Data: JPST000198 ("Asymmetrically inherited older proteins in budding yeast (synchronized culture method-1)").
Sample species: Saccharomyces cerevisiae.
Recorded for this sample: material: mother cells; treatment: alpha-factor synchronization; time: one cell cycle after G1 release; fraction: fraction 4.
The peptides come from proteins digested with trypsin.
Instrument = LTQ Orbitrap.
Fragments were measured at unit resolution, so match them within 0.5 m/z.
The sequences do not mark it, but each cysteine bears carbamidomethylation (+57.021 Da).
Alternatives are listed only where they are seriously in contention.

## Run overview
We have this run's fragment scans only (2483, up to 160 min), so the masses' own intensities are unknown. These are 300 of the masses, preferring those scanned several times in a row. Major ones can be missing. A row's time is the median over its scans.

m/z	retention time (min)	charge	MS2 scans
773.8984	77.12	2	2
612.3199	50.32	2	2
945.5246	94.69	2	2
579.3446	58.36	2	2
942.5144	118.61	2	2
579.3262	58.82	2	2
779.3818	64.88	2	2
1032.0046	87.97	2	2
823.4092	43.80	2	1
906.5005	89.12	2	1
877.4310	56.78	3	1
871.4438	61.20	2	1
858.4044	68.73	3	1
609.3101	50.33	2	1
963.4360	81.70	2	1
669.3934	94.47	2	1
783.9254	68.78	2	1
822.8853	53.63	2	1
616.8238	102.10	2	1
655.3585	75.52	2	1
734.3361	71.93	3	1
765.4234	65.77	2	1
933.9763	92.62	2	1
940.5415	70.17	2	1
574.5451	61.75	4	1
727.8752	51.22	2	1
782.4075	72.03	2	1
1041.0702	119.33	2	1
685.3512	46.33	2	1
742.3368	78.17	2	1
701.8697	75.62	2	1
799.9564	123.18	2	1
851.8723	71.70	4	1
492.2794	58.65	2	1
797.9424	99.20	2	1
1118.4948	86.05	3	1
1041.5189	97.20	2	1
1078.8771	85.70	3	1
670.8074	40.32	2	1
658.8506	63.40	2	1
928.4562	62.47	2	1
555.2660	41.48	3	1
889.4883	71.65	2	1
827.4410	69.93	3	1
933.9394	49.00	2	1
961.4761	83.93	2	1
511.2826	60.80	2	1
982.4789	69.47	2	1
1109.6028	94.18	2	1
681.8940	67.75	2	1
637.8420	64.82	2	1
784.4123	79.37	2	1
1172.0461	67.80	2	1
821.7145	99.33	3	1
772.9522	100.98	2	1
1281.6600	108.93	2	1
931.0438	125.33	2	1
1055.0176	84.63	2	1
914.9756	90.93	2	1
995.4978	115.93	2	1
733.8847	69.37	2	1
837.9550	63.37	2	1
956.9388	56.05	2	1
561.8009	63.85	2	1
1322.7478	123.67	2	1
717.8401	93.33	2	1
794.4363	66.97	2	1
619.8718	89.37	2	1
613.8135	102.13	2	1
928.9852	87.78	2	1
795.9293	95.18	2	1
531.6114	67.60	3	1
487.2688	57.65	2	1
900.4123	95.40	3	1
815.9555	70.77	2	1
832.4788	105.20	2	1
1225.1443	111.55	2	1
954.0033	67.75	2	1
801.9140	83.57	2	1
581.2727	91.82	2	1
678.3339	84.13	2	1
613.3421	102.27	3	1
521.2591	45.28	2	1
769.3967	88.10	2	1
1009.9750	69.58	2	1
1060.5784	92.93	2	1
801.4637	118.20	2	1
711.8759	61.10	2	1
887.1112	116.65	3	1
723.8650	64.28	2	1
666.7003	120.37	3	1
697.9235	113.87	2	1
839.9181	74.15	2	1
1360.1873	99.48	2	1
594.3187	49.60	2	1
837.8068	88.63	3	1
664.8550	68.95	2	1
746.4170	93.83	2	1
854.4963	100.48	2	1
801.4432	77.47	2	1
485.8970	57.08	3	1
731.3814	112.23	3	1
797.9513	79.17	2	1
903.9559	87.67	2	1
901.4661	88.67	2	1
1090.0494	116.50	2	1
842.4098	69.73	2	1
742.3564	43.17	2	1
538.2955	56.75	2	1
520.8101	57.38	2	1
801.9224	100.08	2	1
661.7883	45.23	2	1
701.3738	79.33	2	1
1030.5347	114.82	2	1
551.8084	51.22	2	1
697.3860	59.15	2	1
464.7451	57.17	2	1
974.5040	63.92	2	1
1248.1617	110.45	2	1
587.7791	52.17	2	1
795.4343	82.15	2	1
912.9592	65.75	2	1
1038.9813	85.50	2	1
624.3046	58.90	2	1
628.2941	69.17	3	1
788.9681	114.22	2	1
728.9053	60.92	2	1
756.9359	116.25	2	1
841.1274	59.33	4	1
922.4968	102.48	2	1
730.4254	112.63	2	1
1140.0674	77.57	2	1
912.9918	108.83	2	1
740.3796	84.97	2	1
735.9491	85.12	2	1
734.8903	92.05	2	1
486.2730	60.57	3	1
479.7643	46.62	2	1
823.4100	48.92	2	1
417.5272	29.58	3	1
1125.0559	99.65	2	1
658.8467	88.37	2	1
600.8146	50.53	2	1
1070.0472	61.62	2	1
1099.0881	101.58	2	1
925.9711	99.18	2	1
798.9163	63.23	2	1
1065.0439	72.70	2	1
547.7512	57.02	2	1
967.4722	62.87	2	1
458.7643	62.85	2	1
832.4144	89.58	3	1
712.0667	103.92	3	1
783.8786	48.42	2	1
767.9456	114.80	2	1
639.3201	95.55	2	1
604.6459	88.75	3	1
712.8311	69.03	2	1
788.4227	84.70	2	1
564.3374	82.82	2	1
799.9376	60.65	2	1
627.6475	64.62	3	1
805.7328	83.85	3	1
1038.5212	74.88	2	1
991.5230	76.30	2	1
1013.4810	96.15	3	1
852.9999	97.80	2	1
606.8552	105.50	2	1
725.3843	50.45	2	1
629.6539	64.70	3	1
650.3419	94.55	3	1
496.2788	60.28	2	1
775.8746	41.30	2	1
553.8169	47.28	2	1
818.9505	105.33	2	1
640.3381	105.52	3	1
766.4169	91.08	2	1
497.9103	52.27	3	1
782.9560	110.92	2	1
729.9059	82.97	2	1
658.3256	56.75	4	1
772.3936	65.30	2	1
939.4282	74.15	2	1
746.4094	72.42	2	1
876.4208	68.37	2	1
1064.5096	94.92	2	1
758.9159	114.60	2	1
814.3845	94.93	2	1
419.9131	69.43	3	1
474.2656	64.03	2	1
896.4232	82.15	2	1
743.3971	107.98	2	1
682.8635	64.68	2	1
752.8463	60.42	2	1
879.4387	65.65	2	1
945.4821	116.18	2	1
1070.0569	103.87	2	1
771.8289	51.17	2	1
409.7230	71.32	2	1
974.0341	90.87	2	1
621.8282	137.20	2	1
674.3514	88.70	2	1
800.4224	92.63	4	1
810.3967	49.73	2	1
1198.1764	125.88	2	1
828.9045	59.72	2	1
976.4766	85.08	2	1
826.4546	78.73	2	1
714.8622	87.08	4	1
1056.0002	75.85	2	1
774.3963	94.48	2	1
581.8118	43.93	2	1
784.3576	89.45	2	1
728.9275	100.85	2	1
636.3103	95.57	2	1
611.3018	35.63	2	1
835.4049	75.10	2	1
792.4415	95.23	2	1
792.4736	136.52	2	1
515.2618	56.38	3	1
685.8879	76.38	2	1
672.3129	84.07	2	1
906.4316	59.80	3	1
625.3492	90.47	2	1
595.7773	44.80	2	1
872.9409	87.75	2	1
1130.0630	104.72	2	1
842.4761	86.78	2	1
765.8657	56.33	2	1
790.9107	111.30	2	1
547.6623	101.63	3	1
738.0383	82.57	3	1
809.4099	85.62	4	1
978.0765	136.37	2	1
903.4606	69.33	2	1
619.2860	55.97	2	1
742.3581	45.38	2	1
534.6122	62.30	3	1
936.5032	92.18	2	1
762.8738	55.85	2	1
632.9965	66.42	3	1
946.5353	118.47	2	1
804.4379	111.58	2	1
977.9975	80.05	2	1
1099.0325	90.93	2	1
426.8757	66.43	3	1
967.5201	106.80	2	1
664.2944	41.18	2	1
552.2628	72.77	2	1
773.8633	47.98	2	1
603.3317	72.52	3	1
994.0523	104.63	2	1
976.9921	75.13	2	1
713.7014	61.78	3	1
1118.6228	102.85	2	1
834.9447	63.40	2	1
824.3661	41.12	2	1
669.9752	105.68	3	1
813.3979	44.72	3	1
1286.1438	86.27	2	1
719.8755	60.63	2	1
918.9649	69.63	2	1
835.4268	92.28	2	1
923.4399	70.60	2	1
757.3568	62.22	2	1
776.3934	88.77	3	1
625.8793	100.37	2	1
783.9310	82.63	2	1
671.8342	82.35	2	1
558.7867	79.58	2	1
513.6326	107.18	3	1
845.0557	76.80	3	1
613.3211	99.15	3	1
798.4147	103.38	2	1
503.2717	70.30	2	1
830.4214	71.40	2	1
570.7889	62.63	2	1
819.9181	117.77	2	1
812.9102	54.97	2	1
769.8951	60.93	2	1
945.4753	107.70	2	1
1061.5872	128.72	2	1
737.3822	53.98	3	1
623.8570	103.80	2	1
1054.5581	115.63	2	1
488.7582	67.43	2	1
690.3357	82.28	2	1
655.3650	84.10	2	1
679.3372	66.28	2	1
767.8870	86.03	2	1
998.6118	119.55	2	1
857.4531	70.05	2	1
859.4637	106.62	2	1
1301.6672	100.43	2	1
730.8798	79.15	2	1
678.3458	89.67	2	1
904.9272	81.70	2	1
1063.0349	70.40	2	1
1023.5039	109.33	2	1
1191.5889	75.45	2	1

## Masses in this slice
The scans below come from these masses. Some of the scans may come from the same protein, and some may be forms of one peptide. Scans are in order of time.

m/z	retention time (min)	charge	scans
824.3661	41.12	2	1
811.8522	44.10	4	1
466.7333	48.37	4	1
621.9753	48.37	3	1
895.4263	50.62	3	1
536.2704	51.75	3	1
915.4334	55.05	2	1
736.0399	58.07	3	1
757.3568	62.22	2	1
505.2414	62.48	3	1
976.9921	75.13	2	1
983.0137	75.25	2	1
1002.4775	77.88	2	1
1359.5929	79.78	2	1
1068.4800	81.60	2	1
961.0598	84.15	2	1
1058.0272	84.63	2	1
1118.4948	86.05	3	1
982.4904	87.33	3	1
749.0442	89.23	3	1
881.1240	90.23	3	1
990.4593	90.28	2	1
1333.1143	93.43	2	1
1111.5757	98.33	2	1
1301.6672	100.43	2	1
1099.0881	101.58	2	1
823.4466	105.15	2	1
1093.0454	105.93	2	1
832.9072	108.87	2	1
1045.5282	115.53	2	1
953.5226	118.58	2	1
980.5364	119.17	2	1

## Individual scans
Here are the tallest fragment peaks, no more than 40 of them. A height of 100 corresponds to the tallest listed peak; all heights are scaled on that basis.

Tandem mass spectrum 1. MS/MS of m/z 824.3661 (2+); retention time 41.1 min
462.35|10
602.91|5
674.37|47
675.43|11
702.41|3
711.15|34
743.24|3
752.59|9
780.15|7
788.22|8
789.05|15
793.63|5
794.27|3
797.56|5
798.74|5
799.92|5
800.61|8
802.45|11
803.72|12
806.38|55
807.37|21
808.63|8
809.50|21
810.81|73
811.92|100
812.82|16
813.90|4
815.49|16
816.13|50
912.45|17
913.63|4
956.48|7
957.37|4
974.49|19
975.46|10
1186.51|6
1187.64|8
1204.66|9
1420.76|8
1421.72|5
Putative peptide: NITDYETHPDNSNK (90%)
Ion assignments: y4 462.35; y6 674.37; y8 912.45; y10 1204.66; y10++ 602.91; y12 1420.76; y12++ 711.15; b8 974.49; y10-NH3 1187.64; b8-H2O 956.48; a7 809.50; parent-H2O++ 815.49; y6 isotope 675.43; y8 isotope 913.63; b8-H2O isotope 957.37; b8 isotope 975.46; y12 isotope 1421.72

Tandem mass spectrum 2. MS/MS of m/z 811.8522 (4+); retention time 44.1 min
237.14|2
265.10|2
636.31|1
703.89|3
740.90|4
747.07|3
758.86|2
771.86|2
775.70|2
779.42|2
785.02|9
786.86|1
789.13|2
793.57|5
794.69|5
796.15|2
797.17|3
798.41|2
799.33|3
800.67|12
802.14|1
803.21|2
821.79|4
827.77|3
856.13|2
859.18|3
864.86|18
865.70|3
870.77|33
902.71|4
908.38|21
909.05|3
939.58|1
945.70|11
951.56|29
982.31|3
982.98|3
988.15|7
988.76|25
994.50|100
Putative peptide: TYEEIEQNEHNEEGNGQESAQDEATHKK (90%)
Ion assignments: y15++ 800.67; y16++ 864.86; y21+++ 785.02; y23+++ 870.77; y24+++ 908.38; y25+++ 951.56; y26+++ 994.50; b2 265.10; b5 636.31; b12++ 758.86; b15++ 909.05; a2 237.14

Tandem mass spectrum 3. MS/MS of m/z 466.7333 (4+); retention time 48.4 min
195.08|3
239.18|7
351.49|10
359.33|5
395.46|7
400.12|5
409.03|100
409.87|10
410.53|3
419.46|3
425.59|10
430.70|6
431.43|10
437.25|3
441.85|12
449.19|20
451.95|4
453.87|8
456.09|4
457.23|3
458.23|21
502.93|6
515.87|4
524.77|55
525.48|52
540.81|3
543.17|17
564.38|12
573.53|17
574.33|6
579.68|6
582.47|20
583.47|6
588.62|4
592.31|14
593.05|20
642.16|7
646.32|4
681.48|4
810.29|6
Putative peptide: THDDIVHDDDKDVLVK (99%)
Ion assignments: y3 359.33; y6++ 351.49; y7++ 409.03; y10++ 592.31; y11++ 642.16; b2 239.18; b6 681.48; b9++ 524.77; b11++ 646.32; b11+++ 431.43; b5-H2O 564.38; y4 or b8-H2O++ 458.23; b10++ or b5 582.47

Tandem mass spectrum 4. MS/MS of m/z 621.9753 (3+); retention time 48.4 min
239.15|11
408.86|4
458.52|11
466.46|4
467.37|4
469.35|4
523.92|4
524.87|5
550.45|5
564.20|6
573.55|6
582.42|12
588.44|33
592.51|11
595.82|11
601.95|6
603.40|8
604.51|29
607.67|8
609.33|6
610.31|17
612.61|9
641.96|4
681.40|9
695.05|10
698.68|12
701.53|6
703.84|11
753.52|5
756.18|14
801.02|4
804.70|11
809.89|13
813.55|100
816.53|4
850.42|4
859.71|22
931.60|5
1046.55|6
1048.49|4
The same neutral mass as scan 3, in a different charge state and at about the same time. Shared peaks include scan 3's b2, b6, b9++, y7++, y10++ and y11++.
Putative peptide: THDDIVHDDDKDVLVK (99%)
Ion assignments: y4 458.52; y6 701.53; y7 816.53; y7++ 408.86; y8 931.60; y8++ 466.46; y9 1046.55; y9++ 523.92; y10++ 592.51; y11++ 641.96; y12++ 698.68; y13++ 756.18; y14++ 813.55; y15+++ 588.44; b2 239.15; b4 469.35; b6 681.40; b8++ 467.37; b9 1048.49; b9++ 524.87; b12++ 703.84; b13++ 753.52; b14++ 809.89; b15++ 859.71; y14-H2O++ 804.70; b12-H2O++ 695.05; b14-H2O++ 801.02; b5 or b10++ 582.42

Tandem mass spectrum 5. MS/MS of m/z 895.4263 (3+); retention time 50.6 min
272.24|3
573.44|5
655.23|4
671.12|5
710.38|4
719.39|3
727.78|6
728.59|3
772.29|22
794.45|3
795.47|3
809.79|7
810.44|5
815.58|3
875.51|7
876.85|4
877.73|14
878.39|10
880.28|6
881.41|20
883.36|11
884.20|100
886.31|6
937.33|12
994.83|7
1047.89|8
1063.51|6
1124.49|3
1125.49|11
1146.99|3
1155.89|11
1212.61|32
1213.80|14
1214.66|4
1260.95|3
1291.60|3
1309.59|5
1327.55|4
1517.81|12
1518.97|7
Putative peptide: QETSNHDNTDTTKPNSVIESEPIK (90%)
Ion assignments: y5 573.44; y7 815.58; y11 1212.61; y12++ 671.12; y14++ 772.29; y16++ 880.28; y17++ 937.33; y18++ 994.83; y22+++ 809.79; b7-H2O 794.45; b10-H2O 1124.49; b10-NH3 1125.49; b12-NH3 1327.55; b16-H2O++ 876.85; b16-NH3++ 877.73; b21-H2O++ or b21-NH3++ 1155.89; y11 isotope 1213.80

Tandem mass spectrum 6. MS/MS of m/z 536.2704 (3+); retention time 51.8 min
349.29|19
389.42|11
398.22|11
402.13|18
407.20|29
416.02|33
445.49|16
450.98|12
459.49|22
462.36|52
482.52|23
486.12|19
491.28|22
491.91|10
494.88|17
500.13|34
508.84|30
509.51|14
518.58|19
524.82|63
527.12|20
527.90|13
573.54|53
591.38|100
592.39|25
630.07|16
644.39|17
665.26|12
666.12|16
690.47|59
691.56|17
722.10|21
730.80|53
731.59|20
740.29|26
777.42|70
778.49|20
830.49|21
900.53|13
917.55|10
Putative peptide: KKEEEWSVEISDK (99%)
Ion assignments: y3 349.29; y4 462.36; y5 591.38; y6 690.47; y7 777.42; y7++ 389.42; y8++ 482.52; b5 644.39; b6 830.49; b6++ 416.02; b7 917.55; b7++ 459.49; b8++ 508.84; b9++ 573.54; b10++ 630.07; b12++ 730.80; b12-H2O++ 722.10; y5 isotope 592.39; y6 isotope 691.56; y7 isotope 778.49

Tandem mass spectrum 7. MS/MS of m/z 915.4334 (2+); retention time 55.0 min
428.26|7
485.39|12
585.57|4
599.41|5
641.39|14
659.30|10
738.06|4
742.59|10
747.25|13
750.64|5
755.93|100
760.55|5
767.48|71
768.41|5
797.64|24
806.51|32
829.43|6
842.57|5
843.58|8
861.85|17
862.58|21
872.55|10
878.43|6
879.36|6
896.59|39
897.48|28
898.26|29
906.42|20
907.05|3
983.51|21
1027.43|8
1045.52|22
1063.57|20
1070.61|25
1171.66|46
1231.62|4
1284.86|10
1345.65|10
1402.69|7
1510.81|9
Putative peptide: SMTPEITSSEPANGPPSK (99%)
Ion assignments: y4 428.26; y5 485.39; y6 599.41; y8 767.48; y9 896.59; y10 983.51; y11 1070.61; y12 1171.66; y13 1284.86; y15 1510.81; y15++ 755.93; y16++ 806.51; b6 659.30; b7 760.55; b10 1063.57; b12 1231.62; b13 1345.65; b14 1402.69; y9-H2O 878.43; y16-H2O++ 797.64; b6-H2O 641.39; b8-H2O 829.43; b10-H2O 1045.52; y8 isotope 768.41; y9 isotope 897.48

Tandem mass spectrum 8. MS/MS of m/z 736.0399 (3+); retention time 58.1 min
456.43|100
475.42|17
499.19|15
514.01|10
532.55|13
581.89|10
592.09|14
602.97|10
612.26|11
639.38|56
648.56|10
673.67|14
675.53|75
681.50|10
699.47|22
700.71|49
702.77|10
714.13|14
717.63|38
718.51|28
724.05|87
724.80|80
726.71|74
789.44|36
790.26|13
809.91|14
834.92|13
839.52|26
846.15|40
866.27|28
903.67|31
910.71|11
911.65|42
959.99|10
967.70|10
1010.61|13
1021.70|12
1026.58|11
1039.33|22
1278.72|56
Putative peptide: QGSNELLDSHVDPDEKPVVK (99%)
Ion assignments: y6 699.47; y8 911.65; y8++ 456.43; y9 1026.58; y9++ 514.01; y12++ 675.53; y14++ 789.44; y15++ 846.15; y16++ 910.71; y17++ 967.70; y19++ 1039.33; b12++ 648.56; b5-NH3 499.19; b6-NH3 612.26; b8-H2O 839.52; b11-H2O++ 581.89; b15-H2O++ 809.91; b19-H2O++ 1021.70; b12-H2O++ or y17-H2O+++ 639.38; y6-H2O or b19-H2O+++ 681.50

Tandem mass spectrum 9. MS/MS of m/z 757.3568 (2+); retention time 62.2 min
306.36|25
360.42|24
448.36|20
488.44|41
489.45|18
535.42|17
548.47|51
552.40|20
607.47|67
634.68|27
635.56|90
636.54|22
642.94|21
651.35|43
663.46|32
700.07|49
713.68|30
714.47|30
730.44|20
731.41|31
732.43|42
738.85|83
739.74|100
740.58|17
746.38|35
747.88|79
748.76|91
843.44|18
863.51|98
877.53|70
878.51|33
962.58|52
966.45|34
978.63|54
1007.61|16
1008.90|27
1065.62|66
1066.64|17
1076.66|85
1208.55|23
Putative peptide: DNAHNVTVDLEMR (99%)
Ion assignments: y2 306.36; y4 548.47; y5 663.46; y7 863.51; y8 962.58; y9 1076.66; y10++ 607.47; y11++ 642.94; y12++ 700.07; b5 552.40; b6 651.35; b9 966.45; b11 1208.55; parent-H2O++ 748.76

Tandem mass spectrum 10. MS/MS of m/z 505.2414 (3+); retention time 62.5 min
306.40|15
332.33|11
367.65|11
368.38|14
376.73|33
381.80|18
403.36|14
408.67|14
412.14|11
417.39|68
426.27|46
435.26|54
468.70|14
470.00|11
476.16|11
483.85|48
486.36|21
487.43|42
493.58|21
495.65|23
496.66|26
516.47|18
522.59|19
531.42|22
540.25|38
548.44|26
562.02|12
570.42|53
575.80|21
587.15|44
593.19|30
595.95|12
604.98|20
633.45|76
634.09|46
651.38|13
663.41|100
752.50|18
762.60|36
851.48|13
The same neutral mass as scan 9, in a different charge state and at about the same time. Shared peaks include scan 9's b6, y2, y4 and y5.
Putative peptide: DNAHNVTVDLEMR (99%)
Ion assignments: y2 306.40; y3 435.26; y4 548.44; y5 663.41; y5++ 332.33; y6 762.60; y6++ 381.80; b6 651.38; b7 752.50; b7++ 376.73; b8 851.48; b8++ 426.27; b9++ 483.85; b10++ 540.25; b11++ 604.98; b11-H2O++ 595.95; y4-NH3 or b10-H2O++ 531.42

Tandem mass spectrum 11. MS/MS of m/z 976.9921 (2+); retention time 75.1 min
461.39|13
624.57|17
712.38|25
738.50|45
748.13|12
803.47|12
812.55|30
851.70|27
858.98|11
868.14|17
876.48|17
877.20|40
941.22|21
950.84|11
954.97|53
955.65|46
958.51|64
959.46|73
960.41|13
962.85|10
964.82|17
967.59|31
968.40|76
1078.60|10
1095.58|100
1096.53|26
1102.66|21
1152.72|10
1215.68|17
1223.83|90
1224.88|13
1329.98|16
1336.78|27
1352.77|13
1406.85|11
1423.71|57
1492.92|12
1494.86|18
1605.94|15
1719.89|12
Putative peptide: TVEEASLKDEINYLNSK (99%)
Ion assignments: y4 461.39; y5 624.57; y6 738.50; y7 851.70; y9 1095.58; y10 1223.83; y11 1336.78; y12 1423.71; y13 1494.86; y13++ 748.13; y14++ 812.55; y15++ 877.20; b10 1102.66; b11 1215.68; b12 1329.98; b13 1492.92; b14 1605.94; b15 1719.89; y9-NH3 1078.60; y12-NH3 1406.85; y15-H2O++ 868.14; b7-H2O 712.38; b9-H2O 955.65; b14++ or y14-H2O++ 803.47; parent-H2O++ 968.40; y9 isotope 1096.53; y10 isotope 1224.88

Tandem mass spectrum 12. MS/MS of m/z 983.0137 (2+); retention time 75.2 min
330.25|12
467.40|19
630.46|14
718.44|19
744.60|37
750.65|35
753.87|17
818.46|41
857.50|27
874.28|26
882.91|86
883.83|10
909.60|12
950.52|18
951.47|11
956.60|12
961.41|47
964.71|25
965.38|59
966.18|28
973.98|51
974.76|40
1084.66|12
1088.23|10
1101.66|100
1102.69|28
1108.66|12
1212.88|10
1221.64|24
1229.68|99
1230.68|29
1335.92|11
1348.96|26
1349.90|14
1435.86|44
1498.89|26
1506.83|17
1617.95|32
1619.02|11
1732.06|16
Relative to scan 11, this peptide measures about 12.04 Da heavier. Shifted by that mass, divided by the ion's charge: scan 11's y11 to 1348.96, y12 to 1435.86, y13 to 1506.83, y13++ to 753.87, y14++ to 818.46.
Putative peptide: TVEEASLK(+6.02)DEINYLNSK(+6.02) (99%)
Ion assignments: y4 467.40; y5 630.46; y6 744.60; y7 857.50; y9 1101.66; y11 1348.96; y12 1435.86; y12++ 718.44; y13 1506.83; y13++ 753.87; y14++ 818.46; y15++ 882.91; b3 330.25; b10 1108.66; b11 1221.64; b12 1335.92; b13 1498.89; y9-NH3 1084.66; y15-H2O++ 874.28; parent-H2O++ 973.98; y9 isotope 1102.69; y11 isotope 1349.90

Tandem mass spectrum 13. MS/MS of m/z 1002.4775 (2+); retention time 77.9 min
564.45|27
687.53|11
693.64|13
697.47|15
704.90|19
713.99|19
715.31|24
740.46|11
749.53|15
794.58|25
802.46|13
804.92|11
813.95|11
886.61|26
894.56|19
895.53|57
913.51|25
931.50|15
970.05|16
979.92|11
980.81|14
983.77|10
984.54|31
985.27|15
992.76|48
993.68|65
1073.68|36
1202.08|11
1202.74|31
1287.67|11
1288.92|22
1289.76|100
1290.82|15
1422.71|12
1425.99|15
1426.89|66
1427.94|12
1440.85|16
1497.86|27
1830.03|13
Putative peptide: TIYEAHSECLTEFIER(+6.02) (99%)
Ion assignments: y8 1073.68; y9 1202.74; y10 1289.76; y11 1426.89; y11++ 713.99; y12 1497.86; y12++ 749.53; y13++ 813.95; y14++ 895.53; b7 802.46; b8 931.50; y12-H2O++ 740.46; y14-H2O++ 886.61; b6-H2O 697.47; b11-H2O 1287.67; a6 687.53; b8-H2O or y7 913.51; parent-H2O++ 993.68; y10 isotope 1290.82; y11 isotope 1427.94

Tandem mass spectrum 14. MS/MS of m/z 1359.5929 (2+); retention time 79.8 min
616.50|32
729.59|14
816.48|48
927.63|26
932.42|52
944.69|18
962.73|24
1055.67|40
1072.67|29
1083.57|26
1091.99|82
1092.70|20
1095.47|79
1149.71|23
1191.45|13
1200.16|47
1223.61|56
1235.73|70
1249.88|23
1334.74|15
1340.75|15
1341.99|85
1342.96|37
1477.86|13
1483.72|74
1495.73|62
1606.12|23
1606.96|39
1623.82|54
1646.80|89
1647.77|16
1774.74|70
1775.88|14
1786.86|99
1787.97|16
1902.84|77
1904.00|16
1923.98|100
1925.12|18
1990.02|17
Putative peptide: GYVTDMQHYQEMYQQSINEPEK (99%)
Ion assignments: y5 616.50; y6 729.59; y7 816.48; y8 944.69; y9 1072.67; y10 1235.73; y12 1495.73; y13 1623.82; y14 1786.86; y15 1923.98; y15++ 962.73; y17++ 1091.99; y18++ 1149.71; y19++ 1200.16; y20++ 1249.88; b8 932.42; b9 1095.47; b10 1223.61; b12 1483.72; b13 1646.80; b14 1774.74; b15 1902.84; b16 1990.02; b11-H2O 1334.74; b13 isotope 1647.77; b14 isotope 1775.88; y14 isotope 1787.97; b15 isotope 1904.00; y15 isotope 1925.12

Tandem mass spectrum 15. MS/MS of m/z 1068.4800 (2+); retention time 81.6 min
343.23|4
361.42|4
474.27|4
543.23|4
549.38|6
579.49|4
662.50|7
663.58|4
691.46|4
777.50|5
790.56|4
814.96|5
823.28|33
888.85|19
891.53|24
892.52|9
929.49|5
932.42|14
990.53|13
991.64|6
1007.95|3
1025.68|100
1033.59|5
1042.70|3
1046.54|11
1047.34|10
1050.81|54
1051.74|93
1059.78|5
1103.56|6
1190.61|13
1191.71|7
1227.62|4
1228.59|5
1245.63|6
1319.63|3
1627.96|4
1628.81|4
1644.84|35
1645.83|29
Putative peptide: CLSMPNNESLVNDLCQNK (99%)
Ion assignments: y4 549.38; y5 662.50; y6 777.50; y7 891.53; y8 990.53; y9 1103.56; y10 1190.61; y11 1319.63; y14 1644.84; y14++ 823.28; y15++ 888.85; y16++ 932.42; b3 361.42; b9 1033.59; b11 1245.63; y14-NH3 1627.96; b3-H2O 343.23; b4-H2O 474.27; b8-NH3 929.49; b11-H2O 1227.62; b11-NH3 1228.59; parent-H2O++ 1059.78; y5 isotope 663.58; y7 isotope 892.52; y8 isotope 991.64; y10 isotope 1191.71; y14-NH3 isotope 1628.81; y14 isotope 1645.83

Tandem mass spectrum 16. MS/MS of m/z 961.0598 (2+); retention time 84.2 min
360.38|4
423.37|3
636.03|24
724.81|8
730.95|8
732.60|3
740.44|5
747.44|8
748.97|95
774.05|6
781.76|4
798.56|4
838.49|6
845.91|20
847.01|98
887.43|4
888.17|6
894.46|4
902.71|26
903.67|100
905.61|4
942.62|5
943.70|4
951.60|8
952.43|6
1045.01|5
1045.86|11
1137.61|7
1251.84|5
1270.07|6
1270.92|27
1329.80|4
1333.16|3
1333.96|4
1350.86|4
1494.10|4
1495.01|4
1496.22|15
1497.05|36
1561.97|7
Putative peptide: unassigned

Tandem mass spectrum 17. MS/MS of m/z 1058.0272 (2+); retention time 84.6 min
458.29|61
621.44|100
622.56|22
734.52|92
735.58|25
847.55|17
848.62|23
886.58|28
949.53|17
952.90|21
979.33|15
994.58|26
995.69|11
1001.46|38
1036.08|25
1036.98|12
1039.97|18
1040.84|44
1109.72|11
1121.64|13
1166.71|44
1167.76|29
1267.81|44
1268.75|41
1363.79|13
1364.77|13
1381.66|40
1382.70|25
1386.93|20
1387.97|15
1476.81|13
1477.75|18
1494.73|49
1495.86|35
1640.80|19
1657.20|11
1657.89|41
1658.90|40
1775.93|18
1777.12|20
Putative peptide: NPQSSSQLTGDFIIYGPER(+6.02) (30%)
Ion assignments: y12 1386.93; y16 1775.93; y17++ 952.90; y18++ 1001.46; y12 isotope 1387.97; y16 isotope 1777.12

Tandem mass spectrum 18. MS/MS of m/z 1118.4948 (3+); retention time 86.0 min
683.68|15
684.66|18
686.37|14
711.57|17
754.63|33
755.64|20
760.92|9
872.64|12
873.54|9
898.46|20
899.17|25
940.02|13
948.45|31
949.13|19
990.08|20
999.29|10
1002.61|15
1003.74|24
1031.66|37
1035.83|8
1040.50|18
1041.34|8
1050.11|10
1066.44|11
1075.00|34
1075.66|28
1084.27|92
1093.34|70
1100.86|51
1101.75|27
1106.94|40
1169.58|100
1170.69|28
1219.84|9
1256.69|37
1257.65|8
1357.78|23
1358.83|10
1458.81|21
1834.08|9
Putative peptide: NQSDHSNWDSIHVFEVTTSPSSPDSFNYR (90%)
Ion assignments: y5 686.37; y7 898.46; y10 1169.58; y11 1256.69; y12 1357.78; y13 1458.81; y16 1834.08; y18++ 1035.83; b12++ 711.57; b13++ 760.92; b15++ 899.17; b16++ 948.45; b17++ 999.29; b19++ 1093.34; b9-H2O 1066.44; b17-H2O++ 990.08; b18-H2O++ 1040.50; b22-H2O++ 1219.84; b19-H2O++ or b9 1084.27; y10 isotope 1170.69; y11 isotope 1257.65; y12 isotope 1358.83

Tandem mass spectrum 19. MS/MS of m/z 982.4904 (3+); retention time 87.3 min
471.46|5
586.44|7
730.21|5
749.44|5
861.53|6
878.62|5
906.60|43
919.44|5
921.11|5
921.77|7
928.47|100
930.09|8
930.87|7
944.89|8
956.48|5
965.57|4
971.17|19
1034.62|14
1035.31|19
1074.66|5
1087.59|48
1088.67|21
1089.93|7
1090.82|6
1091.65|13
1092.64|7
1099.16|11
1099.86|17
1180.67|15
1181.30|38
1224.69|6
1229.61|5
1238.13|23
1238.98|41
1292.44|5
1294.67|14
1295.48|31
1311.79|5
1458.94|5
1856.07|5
Putative peptide: NDKLDYENVPSVIFSHPEAGSIGISEK (90%)
Ion assignments: y11 1087.59; y12 1224.69; y13 1311.79; y14 1458.94; y14++ 730.21; y18++ 928.47; y21++ 1099.16; y22++ 1180.67; y23++ 1238.13; y25+++ 906.60; y26+++ 944.89; b4 471.46; b5 586.44; b6 749.44; b7 878.62; b9 1091.65; b16++ 930.09; b24++ 1292.44; b9-NH3 1074.66; b16-H2O++ 921.11; y24++ or y13-NH3 1294.67; y11 isotope 1088.67; b9 isotope 1092.64

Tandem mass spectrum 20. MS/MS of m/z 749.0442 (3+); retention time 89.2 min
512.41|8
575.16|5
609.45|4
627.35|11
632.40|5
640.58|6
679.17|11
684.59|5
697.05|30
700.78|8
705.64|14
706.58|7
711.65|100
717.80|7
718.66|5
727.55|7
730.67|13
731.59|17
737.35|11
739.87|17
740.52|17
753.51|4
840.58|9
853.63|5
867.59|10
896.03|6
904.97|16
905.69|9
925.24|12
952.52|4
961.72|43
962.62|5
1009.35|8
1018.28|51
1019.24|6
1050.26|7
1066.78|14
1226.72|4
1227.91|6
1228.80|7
Putative peptide: IPIIENMAHEDELIDDLHK (99%)
Ion assignments: y4 512.41; y5 627.35; y6 740.52; y7 853.63; y10 1226.72; y12++ 717.80; y14++ 840.58; y15++ 904.97; y16++ 961.72; y17++ 1018.28; y17+++ 679.17; y18++ 1066.78; y18+++ 711.65; b10++ 575.16; b11++ 632.40; b12++ 697.05; b13++ 753.51; b15++ 867.59; b16++ 925.24; b18++ 1050.26; b18+++ 700.78; y5-H2O 609.45; y15-H2O++ 896.03; y16-H2O++ 952.52

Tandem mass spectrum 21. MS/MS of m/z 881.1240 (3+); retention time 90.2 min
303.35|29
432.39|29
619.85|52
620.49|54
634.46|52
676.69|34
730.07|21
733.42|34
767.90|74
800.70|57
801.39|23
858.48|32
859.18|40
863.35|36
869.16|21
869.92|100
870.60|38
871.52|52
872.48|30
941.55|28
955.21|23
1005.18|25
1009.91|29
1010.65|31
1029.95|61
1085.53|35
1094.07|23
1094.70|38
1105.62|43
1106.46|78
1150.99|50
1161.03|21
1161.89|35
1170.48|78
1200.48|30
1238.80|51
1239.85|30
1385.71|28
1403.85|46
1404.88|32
Putative peptide: EIVIENDLHQVLPSLAHVSDEQR (99%)
Ion assignments: y2 303.35; y3 432.39; y5 634.46; y6 733.42; y7 870.60; y8 941.55; y11 1238.80; y11++ 619.85; y12++ 676.69; y15++ 858.48; y18++ 1029.95; y19++ 1094.07; y19+++ 730.07; y20++ 1150.99; y21++ 1200.48; y21+++ 800.70; b12 1403.85; b17++ 955.21; b20++ 1105.62; b21++ 1170.48; b12-H2O 1385.71; y11 isotope 1239.85; b12 isotope 1404.88

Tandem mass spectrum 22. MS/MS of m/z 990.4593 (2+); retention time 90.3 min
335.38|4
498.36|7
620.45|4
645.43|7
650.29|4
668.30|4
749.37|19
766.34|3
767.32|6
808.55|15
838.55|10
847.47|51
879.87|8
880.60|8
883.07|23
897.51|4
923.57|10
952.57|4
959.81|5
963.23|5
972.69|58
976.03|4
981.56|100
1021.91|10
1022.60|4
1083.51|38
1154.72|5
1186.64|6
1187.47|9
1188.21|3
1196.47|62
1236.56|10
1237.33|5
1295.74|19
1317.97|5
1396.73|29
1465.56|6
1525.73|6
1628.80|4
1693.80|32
Putative peptide: QSAPAETVICDYFYTSK (99%)
Ion assignments: y3 335.38; y4 498.36; y5 645.43; y6 808.55; y7 923.57; y8 1083.51; y9 1196.47; y10 1295.74; y11 1396.73; y12 1525.73; y14 1693.80; y14++ 847.47; y15++ 883.07; b9 897.51; y14-H2O++ 838.55; b7-NH3 668.30; b8-H2O 766.34; b8-NH3 767.32; b9-NH3 880.60; b11-H2O 1154.72; b14-NH3 1628.80; parent-H2O++ 981.56

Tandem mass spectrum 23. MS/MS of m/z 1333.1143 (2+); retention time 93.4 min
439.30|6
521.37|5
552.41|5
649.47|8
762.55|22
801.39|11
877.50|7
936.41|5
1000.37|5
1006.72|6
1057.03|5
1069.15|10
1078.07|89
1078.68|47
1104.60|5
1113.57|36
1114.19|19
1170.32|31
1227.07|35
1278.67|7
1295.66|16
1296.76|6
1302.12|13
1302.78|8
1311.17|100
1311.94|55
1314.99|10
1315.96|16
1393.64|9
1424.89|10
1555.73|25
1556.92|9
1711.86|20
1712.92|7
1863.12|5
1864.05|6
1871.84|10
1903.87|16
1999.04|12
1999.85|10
Putative peptide: NVILAPWCGVMECEEDIKESSAK (99%)
Ion assignments: y5 521.37; y6 649.47; y7 762.55; y8 877.50; y9 1006.72; y11 1295.66; y12 1424.89; y13 1555.73; y15 1711.86; y16 1871.84; y18++ 1078.07; y19++ 1113.57; y20++ 1170.32; b16 1903.87; y11-NH3 1278.67; y18-H2O++ 1069.15; y19-H2O++ 1104.60; b17-H2O 1999.04; y11 isotope 1296.76; y13 isotope 1556.92; y15 isotope 1712.92; b17-H2O isotope 1999.85

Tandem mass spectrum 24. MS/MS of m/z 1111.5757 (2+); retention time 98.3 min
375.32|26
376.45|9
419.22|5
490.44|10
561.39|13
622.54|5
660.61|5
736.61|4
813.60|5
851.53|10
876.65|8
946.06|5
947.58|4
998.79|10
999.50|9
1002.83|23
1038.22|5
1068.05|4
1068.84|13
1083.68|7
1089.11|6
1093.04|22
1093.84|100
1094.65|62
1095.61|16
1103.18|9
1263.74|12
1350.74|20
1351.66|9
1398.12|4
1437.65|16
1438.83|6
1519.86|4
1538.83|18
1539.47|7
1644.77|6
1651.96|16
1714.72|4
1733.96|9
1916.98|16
Putative peptide: LLSSGILTSSSNDASEVAAIMR (99%)
Ion assignments: y3 419.22; y4 490.44; y5 561.39; y6 660.61; y8 876.65; y9 947.58; y12 1263.74; y13 1350.74; y14 1437.65; y15 1538.83; y16 1651.96; y20++ 998.79; b20 1916.98; y19-H2O++ 946.06; b17-NH3 1644.77; y13 isotope 1351.66; y14 isotope 1438.83

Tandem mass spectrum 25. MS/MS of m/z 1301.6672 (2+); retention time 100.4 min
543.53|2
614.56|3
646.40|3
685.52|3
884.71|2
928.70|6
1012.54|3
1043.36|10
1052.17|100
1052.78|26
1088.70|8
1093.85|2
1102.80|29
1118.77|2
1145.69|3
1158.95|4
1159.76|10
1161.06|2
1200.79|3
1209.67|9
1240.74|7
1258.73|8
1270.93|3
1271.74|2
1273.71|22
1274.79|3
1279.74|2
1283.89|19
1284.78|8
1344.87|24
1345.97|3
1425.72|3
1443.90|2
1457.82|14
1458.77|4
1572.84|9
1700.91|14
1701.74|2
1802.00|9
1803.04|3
Putative peptide: LATLTPGFTGADIANACNEAALIAAR (99%)
Ion assignments: y5 543.53; y6 614.56; y7 685.52; y9 928.70; y10 1088.70; y11 1159.76; y12 1273.71; y13 1344.87; y14 1457.82; y15 1572.84; y17 1700.91; y18 1802.00; y21++ 1052.17; y22++ 1102.80; y24++ 1209.67; b12 1145.69; b13 1258.73; b15 1443.90; y21-H2O++ 1043.36; y22-H2O++ 1093.85; y24-H2O++ 1200.79; b9-H2O 884.71; b11-H2O 1012.54; b13-H2O 1240.74; b15-H2O 1425.72; y12 isotope 1274.79; y13 isotope 1345.97; y14 isotope 1458.77; y17 isotope 1701.74; y18 isotope 1803.04

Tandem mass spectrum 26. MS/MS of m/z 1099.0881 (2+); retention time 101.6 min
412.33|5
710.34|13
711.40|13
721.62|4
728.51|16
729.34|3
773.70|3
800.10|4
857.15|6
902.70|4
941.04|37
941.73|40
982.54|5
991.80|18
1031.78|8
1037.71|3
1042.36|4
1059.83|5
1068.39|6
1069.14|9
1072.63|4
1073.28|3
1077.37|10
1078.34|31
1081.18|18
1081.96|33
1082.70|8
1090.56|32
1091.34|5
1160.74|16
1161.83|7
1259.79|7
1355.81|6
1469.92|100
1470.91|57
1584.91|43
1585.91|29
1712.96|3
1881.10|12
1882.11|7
Putative peptide: NTTPAKDPLVEEELTALLSR (99%)
Ion assignments: y7 773.70; y8 902.70; y9 1031.78; y10 1160.74; y11 1259.79; y13 1469.92; y14 1584.91; y15 1712.96; y15++ 857.15; y17 1881.10; y17++ 941.04; y18++ 991.80; y19++ 1042.36; b7 728.51; b10 1037.71; y12-NH3 1355.81; y18-H2O++ 982.54; b7-H2O 710.34; parent-H2O++ 1090.56; b7 isotope 729.34; y10 isotope 1161.83; y13 isotope 1470.91; y14 isotope 1585.91; y17 isotope 1882.11

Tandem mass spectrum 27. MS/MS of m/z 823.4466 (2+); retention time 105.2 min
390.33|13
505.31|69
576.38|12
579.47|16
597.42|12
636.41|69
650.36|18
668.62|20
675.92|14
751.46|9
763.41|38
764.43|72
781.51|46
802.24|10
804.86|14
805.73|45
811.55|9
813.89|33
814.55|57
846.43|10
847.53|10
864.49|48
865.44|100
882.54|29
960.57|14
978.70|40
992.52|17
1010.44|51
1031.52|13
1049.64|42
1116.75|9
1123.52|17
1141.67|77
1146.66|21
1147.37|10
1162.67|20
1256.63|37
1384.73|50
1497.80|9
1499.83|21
Putative peptide: VASILLALTQMDQDK (99%)
Ion assignments: y3 390.33; y4 505.31; y5 636.41; y6 764.43; y7 865.44; y8 978.70; y9 1049.64; y10 1162.67; b6 597.42; b7 668.62; b8 781.51; b9 882.54; b10 1010.44; b11 1141.67; b12 1256.63; b13 1384.73; b14 1499.83; y8-H2O 960.57; y9-H2O 1031.52; b6-H2O 579.47; b7-H2O 650.36; b10-H2O 992.52; parent-H2O++ 814.55

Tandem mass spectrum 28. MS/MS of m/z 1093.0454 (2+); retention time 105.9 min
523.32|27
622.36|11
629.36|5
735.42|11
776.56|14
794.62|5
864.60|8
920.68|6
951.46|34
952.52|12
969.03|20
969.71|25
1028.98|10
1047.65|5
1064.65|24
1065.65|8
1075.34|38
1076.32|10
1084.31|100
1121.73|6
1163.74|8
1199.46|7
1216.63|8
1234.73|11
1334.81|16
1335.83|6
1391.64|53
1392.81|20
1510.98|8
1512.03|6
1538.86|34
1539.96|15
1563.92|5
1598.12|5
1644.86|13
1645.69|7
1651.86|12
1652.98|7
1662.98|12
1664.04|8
Putative peptide: EKFELFGGNVISELVSCEK (99%)
Ion assignments: y4 523.32; y5 622.36; y6 735.42; y7 864.60; y8 951.46; y9 1064.65; y10 1163.74; y12 1334.81; y13 1391.64; y14 1538.86; y15 1651.86; y18++ 1028.98; b6 794.62; b10 1121.73; b11 1234.73; b14 1563.92; b15 1662.98; y9-NH3 1047.65; b5-H2O 629.36; b6-H2O 776.56; b11-H2O 1216.63; b15-H2O 1644.86; parent-H2O++ 1084.31; y8 isotope 952.52; y9 isotope 1065.65; y12 isotope 1335.83; y13 isotope 1392.81; y14 isotope 1539.96; b15-H2O isotope 1645.69; y15 isotope 1652.98; b15 isotope 1664.04

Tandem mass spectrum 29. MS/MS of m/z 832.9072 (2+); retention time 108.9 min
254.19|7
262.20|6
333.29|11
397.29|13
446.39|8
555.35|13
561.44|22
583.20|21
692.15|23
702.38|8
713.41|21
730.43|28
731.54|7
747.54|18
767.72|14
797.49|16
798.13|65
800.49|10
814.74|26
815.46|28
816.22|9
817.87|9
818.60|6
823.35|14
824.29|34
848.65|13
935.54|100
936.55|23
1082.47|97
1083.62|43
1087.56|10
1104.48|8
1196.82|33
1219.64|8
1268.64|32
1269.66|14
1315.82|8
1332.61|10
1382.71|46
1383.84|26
Putative peptide: no peptide assigned

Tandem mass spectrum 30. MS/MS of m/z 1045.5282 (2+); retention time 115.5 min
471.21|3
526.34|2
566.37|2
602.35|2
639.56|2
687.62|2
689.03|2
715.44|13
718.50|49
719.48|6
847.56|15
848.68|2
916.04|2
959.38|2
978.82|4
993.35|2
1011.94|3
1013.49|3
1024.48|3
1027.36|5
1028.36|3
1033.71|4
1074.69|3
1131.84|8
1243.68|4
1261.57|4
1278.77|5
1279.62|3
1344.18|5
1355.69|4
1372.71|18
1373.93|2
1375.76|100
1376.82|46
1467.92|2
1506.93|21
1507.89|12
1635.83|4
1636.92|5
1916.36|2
Putative peptide: LPLMEMPFGNIEPLGFER (99%)
Ion assignments: y6 718.50; y7 847.56; y9 1074.69; y10 1131.84; y11 1278.77; y12 1375.76; y13 1506.93; y14 1635.83; b6 715.44; b11 1243.68; b12 1372.71; b5-H2O 566.37; b12-NH3 1355.69; y6 isotope 719.48; y7 isotope 848.68; y11 isotope 1279.62; y12 isotope 1376.82; y13 isotope 1507.89; y14 isotope 1636.92

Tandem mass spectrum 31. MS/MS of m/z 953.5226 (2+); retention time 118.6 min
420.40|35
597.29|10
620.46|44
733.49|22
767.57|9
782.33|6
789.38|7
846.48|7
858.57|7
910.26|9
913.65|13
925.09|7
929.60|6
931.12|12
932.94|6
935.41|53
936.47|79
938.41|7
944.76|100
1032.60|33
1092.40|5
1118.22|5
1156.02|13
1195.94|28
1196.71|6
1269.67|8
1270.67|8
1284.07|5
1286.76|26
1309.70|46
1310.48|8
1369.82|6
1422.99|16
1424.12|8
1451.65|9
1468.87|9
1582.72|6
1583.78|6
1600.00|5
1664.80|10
Putative peptide: QILEINYADILTVLCK (99%)
Ion assignments: y3 420.40; y5 620.46; y6 733.49; y9 1032.60; y10 1195.94; y11 1309.70; y12 1422.99; y14 1664.80; b5 597.29; b11 1286.76; b14 1600.00; y13-H2O++ 767.57; b11-NH3 1269.67; b12-H2O 1369.82; b13-H2O 1468.87; parent-H2O++ 944.76; b11-NH3 isotope 1270.67; y12 isotope 1424.12

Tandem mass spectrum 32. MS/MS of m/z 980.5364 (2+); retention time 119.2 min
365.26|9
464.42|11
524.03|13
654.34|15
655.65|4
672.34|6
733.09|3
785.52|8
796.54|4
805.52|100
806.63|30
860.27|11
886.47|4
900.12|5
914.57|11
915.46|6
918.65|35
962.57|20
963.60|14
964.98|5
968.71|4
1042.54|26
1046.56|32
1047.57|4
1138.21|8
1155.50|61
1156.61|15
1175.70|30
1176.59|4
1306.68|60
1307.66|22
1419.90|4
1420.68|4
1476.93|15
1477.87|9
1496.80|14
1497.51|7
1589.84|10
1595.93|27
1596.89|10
Putative peptide: LQELGIMEQIPMIVFAK (99%)
Ion assignments: y3 365.26; y4 464.42; y7 805.52; y8 918.65; y9 1046.56; y9++ 524.03; y10 1175.70; y11 1306.68; y12 1419.90; y13 1476.93; y14 1589.84; y15++ 860.27; b6 654.34; b7 785.52; b8 914.57; b9 1042.54; b10 1155.50; b13 1496.80; b14 1595.93; a8 886.47; y7 isotope 806.63; b8 isotope 915.46; y9 isotope 1047.57; b10 isotope 1156.61; y10 isotope 1176.59; y11 isotope 1307.66; y13 isotope 1477.87; b14 isotope 1596.89

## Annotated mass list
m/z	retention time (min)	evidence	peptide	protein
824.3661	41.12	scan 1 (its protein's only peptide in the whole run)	NITDYETHPDNSNK	BRR2 (rests on one peptide)
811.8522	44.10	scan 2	TYEEIEQNEHNEEGNGQESAQDEATHKK	UBP1
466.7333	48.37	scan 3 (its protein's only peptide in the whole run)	THDDIVHDDDKDVLVK	EUG1 (rests on one peptide)
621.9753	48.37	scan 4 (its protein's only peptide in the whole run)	THDDIVHDDDKDVLVK	EUG1 (rests on one peptide)
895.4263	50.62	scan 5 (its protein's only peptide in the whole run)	QETSNHDNTDTTKPNSVIESEPIK	TIF4632 (rests on one peptide)
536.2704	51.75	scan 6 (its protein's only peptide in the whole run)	KKEEEWSVEISDK	VID27 (rests on one peptide)
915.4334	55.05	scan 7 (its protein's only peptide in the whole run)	SMTPEITSSEPANGPPSK	CHD1 (rests on one peptide)
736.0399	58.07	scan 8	QGSNELLDSHVDPDEKPVVK	NMD5
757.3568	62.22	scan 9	DNAHNVTVDLEMR	NAP1
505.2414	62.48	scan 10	DNAHNVTVDLEMR	NAP1
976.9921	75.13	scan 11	TVEEASLKDEINYLNSK	SPA2
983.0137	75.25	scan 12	TVEEASLK(+6.02)DEINYLNSK(+6.02)	SPA2
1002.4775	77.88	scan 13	TIYEAHSECLTEFIER(+6.02)	SEC31
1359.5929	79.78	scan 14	GYVTDMQHYQEMYQQSINEPEK	ACS2
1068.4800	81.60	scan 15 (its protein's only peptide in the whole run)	CLSMPNNESLVNDLCQNK	APL2 (rests on one peptide)
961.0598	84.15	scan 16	no label	-
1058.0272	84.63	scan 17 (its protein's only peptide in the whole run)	NPQSSSQLTGDFIIYGPER(+6.02) (only a guess)	EMP24, if the peptide is right (rests on one peptide)
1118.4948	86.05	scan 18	NQSDHSNWDSIHVFEVTTSPSSPDSFNYR	CAP2
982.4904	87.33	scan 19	NDKLDYENVPSVIFSHPEAGSIGISEK	GLR1
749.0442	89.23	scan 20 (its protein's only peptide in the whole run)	IPIIENMAHEDELIDDLHK	MDE1 (rests on one peptide)
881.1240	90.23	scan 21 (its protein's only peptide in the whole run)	EIVIENDLHQVLPSLAHVSDEQR	FOL3 (rests on one peptide)
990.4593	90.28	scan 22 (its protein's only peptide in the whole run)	QSAPAETVICDYFYTSK	ZPS1 (rests on one peptide)
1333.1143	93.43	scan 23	NVILAPWCGVMECEEDIKESSAK	YHR020W
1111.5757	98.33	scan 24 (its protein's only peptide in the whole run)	LLSSGILTSSSNDASEVAAIMR	YPK2 (rests on one peptide)
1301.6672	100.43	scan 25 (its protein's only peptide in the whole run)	LATLTPGFTGADIANACNEAALIAAR	AFG3 (rests on one peptide)
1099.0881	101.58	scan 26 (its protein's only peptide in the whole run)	NTTPAKDPLVEEELTALLSR	EMW1 (rests on one peptide)
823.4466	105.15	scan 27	VASILLALTQMDQDK	RPB3
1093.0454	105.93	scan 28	EKFELFGGNVISELVSCEK	AHA1
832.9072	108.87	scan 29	no label	-
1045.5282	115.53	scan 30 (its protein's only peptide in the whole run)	LPLMEMPFGNIEPLGFER	SAP190 (rests on one peptide)
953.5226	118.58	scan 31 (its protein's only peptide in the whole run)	QILEINYADILTVLCK	TY2B-C (or a close relative) (rests on one peptide)
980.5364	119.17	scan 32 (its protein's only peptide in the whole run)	LQELGIMEQIPMIVFAK	HEM12 (rests on one peptide)